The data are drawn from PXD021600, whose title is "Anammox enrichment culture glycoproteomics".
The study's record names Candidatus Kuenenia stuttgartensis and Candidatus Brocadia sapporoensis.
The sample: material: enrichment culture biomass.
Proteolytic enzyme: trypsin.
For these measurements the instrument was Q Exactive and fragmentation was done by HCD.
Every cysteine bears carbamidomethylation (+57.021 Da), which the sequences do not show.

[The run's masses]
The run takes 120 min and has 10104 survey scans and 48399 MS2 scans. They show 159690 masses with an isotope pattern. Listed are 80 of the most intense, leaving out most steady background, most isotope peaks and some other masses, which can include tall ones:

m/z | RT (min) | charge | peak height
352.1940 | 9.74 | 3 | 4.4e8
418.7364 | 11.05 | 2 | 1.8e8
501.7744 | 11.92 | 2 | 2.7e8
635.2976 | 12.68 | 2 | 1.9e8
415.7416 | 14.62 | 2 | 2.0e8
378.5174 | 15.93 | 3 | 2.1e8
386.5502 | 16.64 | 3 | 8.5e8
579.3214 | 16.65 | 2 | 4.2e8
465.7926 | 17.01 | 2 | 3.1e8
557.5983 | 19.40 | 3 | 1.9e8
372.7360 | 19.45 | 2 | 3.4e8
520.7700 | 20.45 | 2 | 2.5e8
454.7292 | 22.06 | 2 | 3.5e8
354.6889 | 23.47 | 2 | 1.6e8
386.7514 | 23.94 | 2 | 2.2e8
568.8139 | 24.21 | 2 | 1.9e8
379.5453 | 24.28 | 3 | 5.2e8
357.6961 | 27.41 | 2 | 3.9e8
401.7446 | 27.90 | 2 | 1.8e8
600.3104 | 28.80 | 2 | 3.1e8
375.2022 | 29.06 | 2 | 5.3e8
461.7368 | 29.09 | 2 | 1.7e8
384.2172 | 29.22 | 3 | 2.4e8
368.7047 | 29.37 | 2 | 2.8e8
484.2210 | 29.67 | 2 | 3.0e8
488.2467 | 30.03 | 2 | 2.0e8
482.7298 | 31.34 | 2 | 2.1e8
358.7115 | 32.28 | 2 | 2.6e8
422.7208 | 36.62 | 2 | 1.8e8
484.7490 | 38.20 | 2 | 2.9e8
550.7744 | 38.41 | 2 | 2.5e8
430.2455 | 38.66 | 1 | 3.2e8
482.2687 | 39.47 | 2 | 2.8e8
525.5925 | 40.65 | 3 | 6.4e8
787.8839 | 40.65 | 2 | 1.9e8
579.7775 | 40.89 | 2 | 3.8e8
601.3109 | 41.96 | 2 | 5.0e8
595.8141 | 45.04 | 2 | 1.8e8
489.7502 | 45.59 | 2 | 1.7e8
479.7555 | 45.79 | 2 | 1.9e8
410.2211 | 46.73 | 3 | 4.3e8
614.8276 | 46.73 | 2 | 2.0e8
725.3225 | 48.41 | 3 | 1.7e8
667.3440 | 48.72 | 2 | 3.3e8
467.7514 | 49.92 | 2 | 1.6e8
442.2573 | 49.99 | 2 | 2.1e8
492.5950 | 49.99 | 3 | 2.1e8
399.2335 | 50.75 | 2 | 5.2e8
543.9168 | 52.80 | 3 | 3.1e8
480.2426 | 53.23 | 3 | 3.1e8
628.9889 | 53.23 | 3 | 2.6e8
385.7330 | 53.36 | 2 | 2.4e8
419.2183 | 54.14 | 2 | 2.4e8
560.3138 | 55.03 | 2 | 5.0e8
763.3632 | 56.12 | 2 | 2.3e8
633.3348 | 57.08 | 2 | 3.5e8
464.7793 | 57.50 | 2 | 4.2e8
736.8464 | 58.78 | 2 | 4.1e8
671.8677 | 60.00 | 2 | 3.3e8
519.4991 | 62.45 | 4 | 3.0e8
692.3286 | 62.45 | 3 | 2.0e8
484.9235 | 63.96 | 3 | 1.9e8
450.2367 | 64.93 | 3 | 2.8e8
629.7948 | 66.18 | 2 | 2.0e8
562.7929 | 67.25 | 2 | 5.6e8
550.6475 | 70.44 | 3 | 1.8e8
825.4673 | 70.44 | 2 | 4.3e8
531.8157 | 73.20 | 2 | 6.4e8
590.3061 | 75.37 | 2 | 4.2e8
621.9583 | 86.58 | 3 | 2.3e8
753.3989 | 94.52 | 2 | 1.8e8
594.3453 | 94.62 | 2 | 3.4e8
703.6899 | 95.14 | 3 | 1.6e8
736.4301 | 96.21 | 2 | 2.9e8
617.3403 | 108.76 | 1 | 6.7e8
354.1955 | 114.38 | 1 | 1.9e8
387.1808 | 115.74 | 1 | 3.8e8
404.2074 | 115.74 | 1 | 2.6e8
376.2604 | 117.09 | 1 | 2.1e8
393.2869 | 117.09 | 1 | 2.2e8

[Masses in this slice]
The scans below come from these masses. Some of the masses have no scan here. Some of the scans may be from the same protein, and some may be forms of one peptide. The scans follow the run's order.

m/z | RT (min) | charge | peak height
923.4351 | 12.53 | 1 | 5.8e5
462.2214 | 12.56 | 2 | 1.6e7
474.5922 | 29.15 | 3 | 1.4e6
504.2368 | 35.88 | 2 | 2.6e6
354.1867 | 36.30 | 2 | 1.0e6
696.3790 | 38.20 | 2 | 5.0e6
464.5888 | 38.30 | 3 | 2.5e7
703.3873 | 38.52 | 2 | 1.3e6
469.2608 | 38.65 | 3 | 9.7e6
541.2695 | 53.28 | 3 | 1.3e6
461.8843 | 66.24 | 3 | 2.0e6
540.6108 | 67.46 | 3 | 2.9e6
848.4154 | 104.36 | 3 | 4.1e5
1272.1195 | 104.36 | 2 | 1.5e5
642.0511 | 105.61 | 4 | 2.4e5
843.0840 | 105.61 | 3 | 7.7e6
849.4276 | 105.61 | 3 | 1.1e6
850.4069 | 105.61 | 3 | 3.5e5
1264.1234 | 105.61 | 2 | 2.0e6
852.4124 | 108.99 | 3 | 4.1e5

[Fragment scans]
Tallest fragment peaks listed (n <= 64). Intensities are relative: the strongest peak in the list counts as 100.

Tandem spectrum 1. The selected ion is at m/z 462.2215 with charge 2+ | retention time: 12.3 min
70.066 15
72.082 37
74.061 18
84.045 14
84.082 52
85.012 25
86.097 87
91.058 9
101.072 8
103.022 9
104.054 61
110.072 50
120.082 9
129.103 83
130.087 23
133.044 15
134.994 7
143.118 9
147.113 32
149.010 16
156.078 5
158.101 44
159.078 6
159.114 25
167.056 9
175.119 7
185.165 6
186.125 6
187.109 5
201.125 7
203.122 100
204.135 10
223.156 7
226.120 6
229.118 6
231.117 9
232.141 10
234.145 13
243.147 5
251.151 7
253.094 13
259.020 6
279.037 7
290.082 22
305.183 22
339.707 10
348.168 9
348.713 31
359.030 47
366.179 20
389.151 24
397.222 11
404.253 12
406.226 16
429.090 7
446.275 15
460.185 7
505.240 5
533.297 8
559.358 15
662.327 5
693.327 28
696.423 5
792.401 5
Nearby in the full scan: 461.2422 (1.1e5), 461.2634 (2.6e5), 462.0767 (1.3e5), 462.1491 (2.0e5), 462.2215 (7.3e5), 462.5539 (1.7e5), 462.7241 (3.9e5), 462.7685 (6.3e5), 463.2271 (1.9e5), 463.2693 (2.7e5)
Putative peptide: MVCEVASK - confident
Fragment annotation:
147.113  y1
234.145  y2
305.183  y3
404.253  y4
533.297  y5
693.327  y6
792.401  y7
231.117  b2
129.103  y1-H2O
130.087  y1-NH3
203.122  a2
389.151  VCE internal
460.185  CEVA internal
72.082  imm. V
84.045  imm. E-H2O
84.082  imm. K-NH3
104.054  imm. M
133.044  imm. C(cam)

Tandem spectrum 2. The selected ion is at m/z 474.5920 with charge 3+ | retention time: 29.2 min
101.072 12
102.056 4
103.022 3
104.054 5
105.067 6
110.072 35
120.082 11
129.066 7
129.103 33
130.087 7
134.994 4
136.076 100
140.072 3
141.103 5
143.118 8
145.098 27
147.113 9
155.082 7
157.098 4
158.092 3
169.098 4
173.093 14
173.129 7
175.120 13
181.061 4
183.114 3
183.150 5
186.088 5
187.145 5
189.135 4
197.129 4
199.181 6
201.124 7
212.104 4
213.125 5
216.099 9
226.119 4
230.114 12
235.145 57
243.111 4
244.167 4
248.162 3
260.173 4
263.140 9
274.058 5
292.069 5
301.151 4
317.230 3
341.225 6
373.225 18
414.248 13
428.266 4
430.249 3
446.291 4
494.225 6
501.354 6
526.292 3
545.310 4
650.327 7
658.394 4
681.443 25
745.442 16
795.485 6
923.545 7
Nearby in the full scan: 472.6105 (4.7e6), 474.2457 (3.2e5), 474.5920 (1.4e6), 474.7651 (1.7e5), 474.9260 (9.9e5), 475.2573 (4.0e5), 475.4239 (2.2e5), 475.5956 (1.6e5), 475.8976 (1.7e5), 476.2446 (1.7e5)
Putative peptide: YVTAGANPM(+15.99)ALK(+14.02)R - possible
Fragment annotation:
175.120  y1
317.230  y2
501.354  y4
745.442  y6
373.225  y6++
430.249  y7++
263.140  b2
158.092  y1-NH3
681.443  y6-CH4SO
341.225  y6-CH4SO++
795.485  y7-CH4SO
923.545  y9-CH4SO
235.145  a2
212.104  TAG-H2O internal
230.114  TAG internal
243.111  GAN internal
301.151  TAGA internal
104.054  imm. M
136.076  imm. Y

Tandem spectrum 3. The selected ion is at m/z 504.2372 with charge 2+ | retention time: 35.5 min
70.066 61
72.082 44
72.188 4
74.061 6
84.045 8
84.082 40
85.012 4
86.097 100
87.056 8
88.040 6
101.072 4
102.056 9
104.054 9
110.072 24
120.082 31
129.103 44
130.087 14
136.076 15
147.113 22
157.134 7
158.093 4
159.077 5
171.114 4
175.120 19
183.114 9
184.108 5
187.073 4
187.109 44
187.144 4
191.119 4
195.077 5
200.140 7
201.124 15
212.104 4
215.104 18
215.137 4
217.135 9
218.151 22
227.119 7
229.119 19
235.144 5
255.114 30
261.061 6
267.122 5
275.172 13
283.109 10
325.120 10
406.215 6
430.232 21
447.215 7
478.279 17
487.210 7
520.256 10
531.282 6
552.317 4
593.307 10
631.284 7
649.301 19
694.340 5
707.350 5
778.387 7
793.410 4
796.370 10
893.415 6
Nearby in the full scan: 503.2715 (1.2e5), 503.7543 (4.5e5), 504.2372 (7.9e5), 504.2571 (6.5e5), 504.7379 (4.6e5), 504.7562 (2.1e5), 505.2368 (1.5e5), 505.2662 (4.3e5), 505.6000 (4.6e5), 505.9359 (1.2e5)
Putative peptide: NPFENMGAK - confident
Fragment annotation:
147.113  y1
218.151  y2
275.172  y3
406.215  y4
520.256  y5
649.301  y6
796.370  y7
893.415  y8
447.215  y8++
212.104  b2
129.103  y1-H2O
130.087  y1-NH3
200.140  y2-H2O
201.124  y2-NH3
631.284  y6-H2O
195.077  b2-NH3
87.056  a1
184.108  a2
70.066  imm. P
84.045  imm. E-H2O
84.082  imm. K-NH3
102.056  imm. E
104.054  imm. M
120.082  imm. F

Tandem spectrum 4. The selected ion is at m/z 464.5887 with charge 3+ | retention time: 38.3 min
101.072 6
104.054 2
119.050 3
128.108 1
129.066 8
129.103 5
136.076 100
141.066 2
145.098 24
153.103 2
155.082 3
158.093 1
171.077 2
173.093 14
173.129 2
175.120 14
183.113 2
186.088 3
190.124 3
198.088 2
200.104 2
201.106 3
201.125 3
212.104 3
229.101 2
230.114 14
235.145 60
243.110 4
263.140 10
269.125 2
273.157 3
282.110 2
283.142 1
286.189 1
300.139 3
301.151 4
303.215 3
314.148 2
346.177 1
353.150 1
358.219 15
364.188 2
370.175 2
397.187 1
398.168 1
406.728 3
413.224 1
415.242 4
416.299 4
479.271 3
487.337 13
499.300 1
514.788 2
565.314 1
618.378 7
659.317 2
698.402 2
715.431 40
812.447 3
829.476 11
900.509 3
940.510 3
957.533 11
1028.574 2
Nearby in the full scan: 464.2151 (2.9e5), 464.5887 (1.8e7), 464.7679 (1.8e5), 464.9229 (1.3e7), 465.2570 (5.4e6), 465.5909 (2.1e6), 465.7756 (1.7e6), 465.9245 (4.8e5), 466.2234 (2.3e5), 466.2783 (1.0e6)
Putative peptide: YVTAGANPMALKR - confident
Fragment annotation:
175.120  y1
303.215  y2
416.299  y3
487.337  y4
618.378  y5
715.431  y6
358.219  y6++
829.476  y7
415.242  y7++
900.509  y8
957.533  y9
479.271  y9++
1028.574  y10
514.788  y10++
565.314  y11++
263.140  b2
364.188  b3
158.093  y1-NH3
286.189  y2-NH3
698.402  y6-NH3
812.447  y7-NH3
406.728  y7-NH3++
940.510  y9-NH3
346.177  b3-H2O
659.317  b7-H2O
235.145  a2
101.072  AG-CO internal
129.066  AG internal
145.098  TA-CO internal
155.082  TA-H2O internal
173.093  TA internal
173.129  VT-CO internal
183.113  VT-H2O internal
186.088  AN internal
200.104  AGA internal
201.106  PM-CO internal
201.125  VT internal
212.104  NP internal
229.101  PM internal
230.114  TAG internal
243.110  GAN internal
283.142  ANP internal
300.139  PMA internal
301.151  TAGA internal
314.148  AGAN internal
413.224  PMAL internal
104.054  imm. M
136.076  imm. Y

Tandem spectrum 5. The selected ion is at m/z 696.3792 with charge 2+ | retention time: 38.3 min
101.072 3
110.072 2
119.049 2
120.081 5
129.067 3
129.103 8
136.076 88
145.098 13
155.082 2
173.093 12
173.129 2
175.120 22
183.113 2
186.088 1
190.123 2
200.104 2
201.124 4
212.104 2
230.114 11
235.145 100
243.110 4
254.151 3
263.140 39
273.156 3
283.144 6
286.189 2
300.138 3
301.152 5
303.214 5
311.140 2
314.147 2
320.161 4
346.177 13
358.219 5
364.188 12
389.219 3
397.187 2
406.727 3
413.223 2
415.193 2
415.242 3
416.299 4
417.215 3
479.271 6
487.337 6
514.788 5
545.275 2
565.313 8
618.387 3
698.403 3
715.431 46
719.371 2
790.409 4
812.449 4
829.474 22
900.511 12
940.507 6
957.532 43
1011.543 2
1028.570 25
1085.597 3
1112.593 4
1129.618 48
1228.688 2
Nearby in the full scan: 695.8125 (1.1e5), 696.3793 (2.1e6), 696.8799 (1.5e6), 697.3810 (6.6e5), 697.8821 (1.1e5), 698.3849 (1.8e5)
Same neutral mass as scan 4, at another charge and at about the same time. Shared peaks include scan 4's y7, y7++, y8, y9, y9++, y10, y10++ and y11++.
Putative peptide: YVTAGANPMALKR - confident
Fragment annotation:
175.120  y1
303.214  y2
416.299  y3
487.337  y4
715.431  y6
358.219  y6++
829.474  y7
415.242  y7++
900.511  y8
957.532  y9
479.271  y9++
1028.570  y10
514.788  y10++
1129.618  y11
565.313  y11++
1228.688  y12
263.140  b2
364.188  b3
286.189  y2-NH3
698.403  y6-NH3
812.449  y7-NH3
406.727  y7-NH3++
940.507  y9-NH3
1011.543  y10-NH3
1112.593  y11-NH3
346.177  b3-H2O
417.215  b4-H2O
545.275  b6-H2O
235.145  a2
101.072  AG-CO internal
129.067  AG internal
145.098  TA-CO internal
155.082  TA-H2O internal
173.093  TA internal
173.129  VT-CO internal
183.113  VT-H2O internal
186.088  AN internal
200.104  AGA internal
201.124  VT internal
212.104  NP internal
230.114  TAG internal
243.110  GAN internal
300.138  PMA internal
301.152  TAGA internal
314.147  AGAN internal
413.223  PMAL internal
136.076  imm. Y

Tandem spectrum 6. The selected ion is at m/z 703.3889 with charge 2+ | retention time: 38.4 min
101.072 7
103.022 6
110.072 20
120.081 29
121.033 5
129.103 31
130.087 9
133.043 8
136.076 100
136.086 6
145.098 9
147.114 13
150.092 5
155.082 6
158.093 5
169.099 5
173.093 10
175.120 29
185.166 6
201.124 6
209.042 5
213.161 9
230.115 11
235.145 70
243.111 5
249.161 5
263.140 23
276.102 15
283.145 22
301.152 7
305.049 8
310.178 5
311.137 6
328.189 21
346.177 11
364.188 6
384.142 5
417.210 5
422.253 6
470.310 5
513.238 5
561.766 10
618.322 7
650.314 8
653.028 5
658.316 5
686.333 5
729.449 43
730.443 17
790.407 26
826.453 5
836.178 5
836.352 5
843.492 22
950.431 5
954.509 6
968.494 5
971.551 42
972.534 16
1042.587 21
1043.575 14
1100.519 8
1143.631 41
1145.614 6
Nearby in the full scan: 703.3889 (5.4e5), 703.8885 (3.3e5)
Against scan 4, this peptide measures about 14.02 Da heavier. Recurring here: that scan's b2, b3 and y1. Moved by the same mass, divided by the ion's charge: scan 4's y6 to 729.449, y7 to 843.492, y7++ to 422.253, y9 to 971.551, y10 to 1042.587.
Putative peptide: YVTAGANPMALK(+14.02)R - likely
Fragment annotation:
175.120  y1
729.449  y6
843.492  y7
422.253  y7++
971.551  y9
1042.587  y10
1143.631  y11
263.140  b2
364.188  b3
158.093  y1-NH3
346.177  b3-H2O
235.145  a2
145.098  TA-CO internal
155.082  TA-H2O internal
173.093  TA internal
201.124  VT internal
230.115  TAG internal
243.111  GAN internal
301.152  TAGA internal
136.076  imm. Y

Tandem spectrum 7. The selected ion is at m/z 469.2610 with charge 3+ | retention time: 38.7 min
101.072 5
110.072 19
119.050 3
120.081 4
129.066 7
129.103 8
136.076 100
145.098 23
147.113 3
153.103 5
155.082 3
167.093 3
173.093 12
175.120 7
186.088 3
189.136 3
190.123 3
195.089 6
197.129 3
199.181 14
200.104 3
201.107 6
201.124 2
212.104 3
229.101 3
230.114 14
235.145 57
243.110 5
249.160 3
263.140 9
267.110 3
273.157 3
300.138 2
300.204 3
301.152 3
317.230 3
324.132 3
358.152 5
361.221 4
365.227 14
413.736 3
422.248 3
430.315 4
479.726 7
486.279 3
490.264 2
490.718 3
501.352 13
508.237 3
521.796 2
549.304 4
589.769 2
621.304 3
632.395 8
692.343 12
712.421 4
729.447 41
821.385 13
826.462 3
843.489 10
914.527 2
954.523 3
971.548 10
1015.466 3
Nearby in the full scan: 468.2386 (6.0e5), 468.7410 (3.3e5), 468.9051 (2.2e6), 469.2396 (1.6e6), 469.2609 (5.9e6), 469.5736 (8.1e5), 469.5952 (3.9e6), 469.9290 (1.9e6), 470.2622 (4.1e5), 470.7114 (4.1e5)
Against scan 4, this peptide measures about 14.02 Da heavier. Recurring here: scan 4's b2 and y1. Shifted by that mass: scan 4's y2 to 317.230, y3 to 430.315, y4 to 501.352, y5 to 632.395, y6 to 729.447.
Putative peptide: YVTAGANPMALK(+14.02)R - likely / YVTAGANPMALKR(+14.02) - unlikely
Fragment annotation under the best match:
175.120  y1
317.230  y2
430.315  y3
501.352  y4
632.395  y5
729.447  y6
365.227  y6++
843.489  y7
422.248  y7++
914.527  y8
971.548  y9
486.279  y9++
521.796  y10++
263.140  b2
300.204  y2-NH3
712.421  y6-NH3
826.462  y7-NH3
413.736  y7-NH3++
954.523  y9-NH3
235.145  a2
101.072  AG-CO internal
129.066  AG internal
145.098  TA-CO internal
155.082  TA-H2O internal
173.093  TA internal
186.088  AN internal
200.104  AGA internal
201.107  PM-CO internal
201.124  VT internal
212.104  NP internal
229.101  PM internal
230.114  TAG internal
243.110  GAN internal
300.138  PMA internal
301.152  TAGA internal
136.076  imm. Y

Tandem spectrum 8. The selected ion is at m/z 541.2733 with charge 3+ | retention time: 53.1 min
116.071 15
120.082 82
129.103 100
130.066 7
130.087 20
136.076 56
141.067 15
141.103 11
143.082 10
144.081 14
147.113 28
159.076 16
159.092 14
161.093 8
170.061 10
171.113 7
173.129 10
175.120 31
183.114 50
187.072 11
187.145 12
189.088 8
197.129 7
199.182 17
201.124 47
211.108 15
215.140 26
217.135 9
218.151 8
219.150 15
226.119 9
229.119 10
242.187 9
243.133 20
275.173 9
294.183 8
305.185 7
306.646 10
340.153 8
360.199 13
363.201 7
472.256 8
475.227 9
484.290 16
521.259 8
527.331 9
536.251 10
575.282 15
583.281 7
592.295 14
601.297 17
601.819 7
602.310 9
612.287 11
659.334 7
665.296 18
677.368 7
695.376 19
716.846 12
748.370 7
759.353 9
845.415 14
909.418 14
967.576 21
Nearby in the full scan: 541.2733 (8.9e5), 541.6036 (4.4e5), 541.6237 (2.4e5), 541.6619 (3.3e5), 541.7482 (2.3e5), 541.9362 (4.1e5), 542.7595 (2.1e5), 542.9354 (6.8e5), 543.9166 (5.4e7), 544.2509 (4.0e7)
Relative to scan 3, the neutral mass is about 614.34 Da heavier. The peaks in common include that scan's y1, y2 and y3.
Putative peptide: EVELKNPFENM(+15.99)GAK - probable
Fragment annotation:
147.113  y1
218.151  y2
275.173  y3
536.251  y5
665.296  y6
909.418  y8
229.119  b2
129.103  y1-H2O
130.087  y1-NH3
472.256  y5-CH4SO
601.297  y6-CH4SO
748.370  y7-CH4SO
845.415  y8-CH4SO
211.108  b2-H2O
340.153  b3-H2O
695.376  b6-H2O
201.124  a2
120.082  imm. F

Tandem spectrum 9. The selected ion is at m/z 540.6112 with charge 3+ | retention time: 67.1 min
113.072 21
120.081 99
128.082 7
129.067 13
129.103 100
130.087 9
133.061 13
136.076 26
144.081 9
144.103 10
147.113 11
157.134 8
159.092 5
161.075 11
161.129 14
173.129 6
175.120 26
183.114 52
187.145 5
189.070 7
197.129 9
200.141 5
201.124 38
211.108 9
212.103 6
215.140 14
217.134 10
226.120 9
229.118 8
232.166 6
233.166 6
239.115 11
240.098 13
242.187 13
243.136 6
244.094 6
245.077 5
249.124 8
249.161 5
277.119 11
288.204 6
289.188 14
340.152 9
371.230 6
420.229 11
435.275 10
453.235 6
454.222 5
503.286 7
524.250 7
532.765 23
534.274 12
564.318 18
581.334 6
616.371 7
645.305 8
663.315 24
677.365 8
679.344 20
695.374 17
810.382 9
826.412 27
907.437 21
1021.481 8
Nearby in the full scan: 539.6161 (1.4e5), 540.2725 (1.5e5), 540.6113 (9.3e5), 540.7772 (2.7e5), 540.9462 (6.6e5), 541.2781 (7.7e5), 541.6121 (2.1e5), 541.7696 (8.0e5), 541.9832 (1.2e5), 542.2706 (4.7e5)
Putative peptide: not identified

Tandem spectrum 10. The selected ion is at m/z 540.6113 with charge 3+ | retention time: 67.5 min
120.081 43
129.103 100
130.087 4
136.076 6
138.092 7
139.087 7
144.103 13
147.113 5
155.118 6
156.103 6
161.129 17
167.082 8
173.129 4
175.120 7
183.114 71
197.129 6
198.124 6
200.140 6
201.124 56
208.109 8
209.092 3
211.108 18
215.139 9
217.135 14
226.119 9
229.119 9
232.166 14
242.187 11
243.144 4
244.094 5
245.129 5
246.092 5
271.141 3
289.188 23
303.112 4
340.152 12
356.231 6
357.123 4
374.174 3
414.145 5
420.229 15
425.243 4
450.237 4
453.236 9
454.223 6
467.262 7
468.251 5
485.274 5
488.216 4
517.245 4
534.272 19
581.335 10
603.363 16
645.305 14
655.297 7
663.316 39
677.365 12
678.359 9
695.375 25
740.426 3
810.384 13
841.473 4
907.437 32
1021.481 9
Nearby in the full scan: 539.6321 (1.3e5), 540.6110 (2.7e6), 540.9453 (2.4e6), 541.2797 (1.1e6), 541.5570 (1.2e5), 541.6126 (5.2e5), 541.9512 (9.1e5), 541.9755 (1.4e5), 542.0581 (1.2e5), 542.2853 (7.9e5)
Putative peptide: no peptide assigned

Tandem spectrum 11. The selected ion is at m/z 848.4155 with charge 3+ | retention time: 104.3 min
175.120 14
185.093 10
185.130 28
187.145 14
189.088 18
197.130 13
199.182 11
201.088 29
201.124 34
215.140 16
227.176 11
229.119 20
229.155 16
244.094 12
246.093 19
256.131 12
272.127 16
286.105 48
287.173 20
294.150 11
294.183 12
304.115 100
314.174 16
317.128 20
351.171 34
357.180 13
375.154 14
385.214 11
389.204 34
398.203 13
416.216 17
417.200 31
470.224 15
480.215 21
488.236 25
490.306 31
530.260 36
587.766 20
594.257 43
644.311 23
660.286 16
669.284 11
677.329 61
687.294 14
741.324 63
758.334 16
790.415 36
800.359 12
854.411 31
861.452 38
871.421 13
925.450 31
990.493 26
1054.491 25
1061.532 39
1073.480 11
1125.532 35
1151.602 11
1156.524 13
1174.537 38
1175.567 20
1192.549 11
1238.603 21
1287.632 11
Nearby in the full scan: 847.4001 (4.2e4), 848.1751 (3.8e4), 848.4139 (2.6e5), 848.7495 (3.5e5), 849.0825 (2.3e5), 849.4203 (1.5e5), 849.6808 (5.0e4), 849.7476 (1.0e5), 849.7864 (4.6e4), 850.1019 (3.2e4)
Putative peptide: TSDIAGDGTTTATILAEAIFNEGM(+15.99)K - confident
Fragment annotation:
294.150  y2
351.171  y3
480.215  y4
594.257  y5
741.324  y6
854.411  y7
925.450  y8
1054.491  y9
1125.532  y10
1238.603  y11
189.088  b2
304.115  b3
417.200  b4
488.236  b5
660.286  b7
287.173  y3-CH4SO
416.216  y4-CH4SO
530.260  y5-CH4SO
677.329  y6-CH4SO
790.415  y7-CH4SO
861.452  y8-CH4SO
990.493  y9-CH4SO
1061.532  y10-CH4SO
286.105  b3-H2O
470.224  b5-H2O
1073.480  b12-H2O
1174.537  b13-H2O
389.204  a4
185.130  IA internal
187.145  TI-CO internal
197.130  TI-H2O internal
199.182  IL-CO internal
201.088  AE internal
201.124  DI-CO internal
215.140  TI internal
227.176  IL internal
229.119  DI internal
244.094  NE internal
272.127  AEA internal
314.174  LAE internal
357.180  DIAG internal
375.154  DGTT internal

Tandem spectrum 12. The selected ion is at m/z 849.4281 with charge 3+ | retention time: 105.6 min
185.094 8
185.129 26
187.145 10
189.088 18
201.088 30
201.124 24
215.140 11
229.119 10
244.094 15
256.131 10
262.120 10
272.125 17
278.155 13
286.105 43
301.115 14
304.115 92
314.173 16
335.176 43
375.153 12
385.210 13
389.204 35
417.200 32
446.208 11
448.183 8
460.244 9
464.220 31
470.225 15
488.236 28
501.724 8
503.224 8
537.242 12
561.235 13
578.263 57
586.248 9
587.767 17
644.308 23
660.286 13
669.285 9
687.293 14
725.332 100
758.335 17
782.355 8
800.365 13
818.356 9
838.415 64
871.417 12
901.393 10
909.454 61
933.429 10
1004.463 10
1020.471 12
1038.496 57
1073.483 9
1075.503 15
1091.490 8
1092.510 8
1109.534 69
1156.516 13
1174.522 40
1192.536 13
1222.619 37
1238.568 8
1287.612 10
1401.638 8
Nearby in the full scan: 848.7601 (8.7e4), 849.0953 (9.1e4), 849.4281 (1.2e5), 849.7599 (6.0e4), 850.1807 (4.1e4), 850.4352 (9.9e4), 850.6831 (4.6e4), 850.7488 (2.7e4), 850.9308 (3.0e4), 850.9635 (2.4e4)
Putative peptide: TSDIAGDGTTTATILAEAIFNEGM(+15.99)K with an M+3 precursor - likely / TSDIAGDGTTTATILAEAIFN(+0.98)EGM(+15.99)K with an M+2 precursor - unlikely
Fragment annotation under the best match:
189.088  b2
304.115  b3
417.200  b4
488.236  b5
660.286  b7
818.356  b9
1091.490  b12
1192.536  b13
286.105  b3-H2O
470.225  b5-H2O
901.393  b10-H2O
1073.483  b12-H2O
1174.522  b13-H2O
1287.612  b14-H2O
389.204  a4
460.244  a5
244.094  AGD internal
272.125  AEA internal
301.115  NEG internal
314.173  LAE internal
375.153  DGTT internal
385.210  LAEA internal
448.183  FNEG internal

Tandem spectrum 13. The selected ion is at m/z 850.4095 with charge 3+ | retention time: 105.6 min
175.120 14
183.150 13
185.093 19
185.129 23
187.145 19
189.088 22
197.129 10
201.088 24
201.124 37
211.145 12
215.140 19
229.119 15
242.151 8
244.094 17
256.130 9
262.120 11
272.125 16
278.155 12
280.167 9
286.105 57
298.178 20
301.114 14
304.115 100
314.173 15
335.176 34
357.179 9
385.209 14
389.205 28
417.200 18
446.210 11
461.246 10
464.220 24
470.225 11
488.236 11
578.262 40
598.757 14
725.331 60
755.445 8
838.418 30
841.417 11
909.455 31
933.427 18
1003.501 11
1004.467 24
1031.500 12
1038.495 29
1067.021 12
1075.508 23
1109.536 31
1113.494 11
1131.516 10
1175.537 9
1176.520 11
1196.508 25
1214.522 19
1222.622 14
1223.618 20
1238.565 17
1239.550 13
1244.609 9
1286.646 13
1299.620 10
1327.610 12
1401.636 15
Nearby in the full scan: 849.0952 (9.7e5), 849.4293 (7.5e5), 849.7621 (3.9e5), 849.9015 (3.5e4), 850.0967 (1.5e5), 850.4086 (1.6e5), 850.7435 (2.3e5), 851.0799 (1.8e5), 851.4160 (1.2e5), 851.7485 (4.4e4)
Putative peptide: none found

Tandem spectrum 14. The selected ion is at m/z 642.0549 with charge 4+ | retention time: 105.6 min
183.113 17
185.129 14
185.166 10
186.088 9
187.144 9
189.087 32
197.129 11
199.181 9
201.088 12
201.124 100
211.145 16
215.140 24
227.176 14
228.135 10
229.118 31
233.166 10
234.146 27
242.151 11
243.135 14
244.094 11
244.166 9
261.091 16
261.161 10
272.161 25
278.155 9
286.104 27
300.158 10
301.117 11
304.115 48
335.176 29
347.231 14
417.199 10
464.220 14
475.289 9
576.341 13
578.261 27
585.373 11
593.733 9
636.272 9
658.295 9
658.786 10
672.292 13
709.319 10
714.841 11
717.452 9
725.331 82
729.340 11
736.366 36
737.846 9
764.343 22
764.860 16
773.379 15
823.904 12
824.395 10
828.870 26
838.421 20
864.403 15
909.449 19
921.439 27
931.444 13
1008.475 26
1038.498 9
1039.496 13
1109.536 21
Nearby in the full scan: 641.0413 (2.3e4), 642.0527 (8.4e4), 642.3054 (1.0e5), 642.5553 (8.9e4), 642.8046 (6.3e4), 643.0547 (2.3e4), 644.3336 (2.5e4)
Putative peptide: not identified

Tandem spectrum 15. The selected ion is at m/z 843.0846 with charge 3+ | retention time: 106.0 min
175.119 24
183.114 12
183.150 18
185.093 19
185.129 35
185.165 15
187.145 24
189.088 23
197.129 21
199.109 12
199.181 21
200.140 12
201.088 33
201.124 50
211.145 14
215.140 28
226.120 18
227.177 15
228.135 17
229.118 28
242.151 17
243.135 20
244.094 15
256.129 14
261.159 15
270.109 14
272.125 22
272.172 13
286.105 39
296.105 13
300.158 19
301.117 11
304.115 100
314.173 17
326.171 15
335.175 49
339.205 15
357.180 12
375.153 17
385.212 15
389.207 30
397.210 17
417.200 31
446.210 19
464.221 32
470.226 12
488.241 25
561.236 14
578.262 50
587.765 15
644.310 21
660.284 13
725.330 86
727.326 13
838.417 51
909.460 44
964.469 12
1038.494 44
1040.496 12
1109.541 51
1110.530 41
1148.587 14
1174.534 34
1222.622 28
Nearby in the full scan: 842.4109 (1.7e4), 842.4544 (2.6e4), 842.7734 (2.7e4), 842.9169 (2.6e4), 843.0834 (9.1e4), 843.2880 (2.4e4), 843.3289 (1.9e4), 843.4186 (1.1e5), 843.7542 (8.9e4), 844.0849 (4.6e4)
Compared with scan 11, the neutral mass is about 15.99 Da lighter. Recurring here: scan 11's b2, b3, b4, b5 and b7. Moved by the same mass: scan 11's y3 to 335.175, y4 to 464.221, y5 to 578.262, y6 to 725.330, y7 to 838.417.
Putative peptide: TSDIAGDGTTTATILAEAIFNEGMK - confident
Fragment annotation:
335.175  y3
464.221  y4
578.262  y5
725.330  y6
838.417  y7
909.460  y8
1038.494  y9
1109.541  y10
1222.622  y11
189.088  b2
304.115  b3
417.200  b4
488.241  b5
660.284  b7
446.210  y4-H2O
561.236  y5-NH3
286.105  b3-H2O
470.226  b5-H2O
1174.534  b13-H2O
389.207  a4
185.129  IA internal
187.145  TI-CO internal
197.129  TI-H2O internal
199.181  IL-CO internal
201.088  AE internal
201.124  DI-CO internal
215.140  TI internal
227.177  IL internal
229.118  DI internal
242.151  IAG internal
244.094  NE internal
261.159  IF internal
272.125  AEA internal
300.158  DIA internal
301.117  NEG internal
314.173  LAE internal
357.180  DIAG internal
375.153  DGTT internal
385.212  LAEA internal

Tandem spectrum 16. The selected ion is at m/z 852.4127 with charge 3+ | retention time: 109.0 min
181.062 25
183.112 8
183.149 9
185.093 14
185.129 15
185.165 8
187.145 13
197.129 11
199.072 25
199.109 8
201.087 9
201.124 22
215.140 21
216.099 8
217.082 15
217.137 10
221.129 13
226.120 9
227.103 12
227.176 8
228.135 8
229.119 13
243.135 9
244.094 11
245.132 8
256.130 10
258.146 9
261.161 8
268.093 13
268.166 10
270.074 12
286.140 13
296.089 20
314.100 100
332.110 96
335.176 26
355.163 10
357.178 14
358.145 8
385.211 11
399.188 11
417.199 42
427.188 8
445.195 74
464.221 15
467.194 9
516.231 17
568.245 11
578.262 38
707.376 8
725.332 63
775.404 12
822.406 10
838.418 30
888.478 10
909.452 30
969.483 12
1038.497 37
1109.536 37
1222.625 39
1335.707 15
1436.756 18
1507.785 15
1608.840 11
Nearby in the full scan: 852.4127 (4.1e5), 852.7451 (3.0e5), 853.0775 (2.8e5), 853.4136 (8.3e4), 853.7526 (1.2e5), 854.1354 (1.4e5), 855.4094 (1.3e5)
Against scan 15, the neutral mass is about 27.98 Da heavier. The peaks in common include that scan's y4, y5, y6, y7, y8, y9, y10 and y11. Shifted by that mass: scan 15's b4 to 445.195, b5 to 516.231.
Putative peptide: (+27.99)-TSDIAGDGTTTATILAEAIFNEGMK - likely / TS(+27.99)DIAGDGTTTATILAEAIFNEGMK - unlikely
Fragment annotation under the best match:
335.176  y3
464.221  y4
578.262  y5
725.332  y6
838.418  y7
909.452  y8
1038.497  y9
1109.536  y10
1222.625  y11
1335.707  y12
1436.756  y13
1507.785  y14
1608.840  y15
217.082  b2
332.110  b3
445.195  b4
516.231  b5
199.072  b2-H2O
314.100  b3-H2O
427.188  b4-H2O
417.199  a4
185.129  IA internal
187.145  TI-CO internal
197.129  TI-H2O internal
201.087  AE internal
201.124  DI-CO internal
215.140  TI internal
216.099  NE-CO internal
227.176  IL internal
229.119  DI internal
244.094  NE internal
261.161  IF internal
357.178  DIAG internal
385.211  LAEA internal

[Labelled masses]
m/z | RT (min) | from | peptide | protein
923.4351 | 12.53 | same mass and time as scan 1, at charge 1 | MVCEVASK | groEL
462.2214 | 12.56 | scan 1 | MVCEVASK | groEL
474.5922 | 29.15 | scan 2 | YVTAGANPM(+15.99)ALK(+14.02)R (uncertain) | groEL, if the peptide is right
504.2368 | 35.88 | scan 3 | NPFENMGAK | groEL
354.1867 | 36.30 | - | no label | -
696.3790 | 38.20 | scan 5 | YVTAGANPMALKR | groEL
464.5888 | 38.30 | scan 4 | YVTAGANPMALKR | groEL
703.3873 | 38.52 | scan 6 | YVTAGANPMALK(+14.02)R (uncertain) | groEL, if the peptide is right
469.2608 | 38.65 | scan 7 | YVTAGANPMALK(+14.02)R (site uncertain) | groEL
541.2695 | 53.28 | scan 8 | EVELKNPFENM(+15.99)GAK | groEL
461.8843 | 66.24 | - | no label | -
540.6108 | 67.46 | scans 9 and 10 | no label | -
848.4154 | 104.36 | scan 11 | TSDIAGDGTTTATILAEAIFNEGM(+15.99)K | groEL
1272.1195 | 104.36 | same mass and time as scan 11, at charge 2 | TSDIAGDGTTTATILAEAIFNEGM(+15.99)K | groEL
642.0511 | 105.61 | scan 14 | no label | -
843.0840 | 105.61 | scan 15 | TSDIAGDGTTTATILAEAIFNEGMK | groEL
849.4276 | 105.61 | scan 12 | TSDIAGDGTTTATILAEAIFNEGM(+15.99)K with an M+3 precursor (uncertain) | groEL, if the peptide is right
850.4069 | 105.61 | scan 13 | no label | -
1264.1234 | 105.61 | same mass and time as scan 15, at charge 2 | TSDIAGDGTTTATILAEAIFNEGMK | groEL
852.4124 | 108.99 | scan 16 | (+27.99)-TSDIAGDGTTTATILAEAIFNEGMK (site uncertain) | groEL

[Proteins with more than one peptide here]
- Scans 1, 3, 4, 5, 7, 8, 11, 15 and 16: 5 peptides of Chaperonin GroEL (groEL, Q1PY41, Kuenenia stuttgartiensis). These scans cover residues 59-118 of its 539 residues. Scans 2, 6 and 12 may belong here too.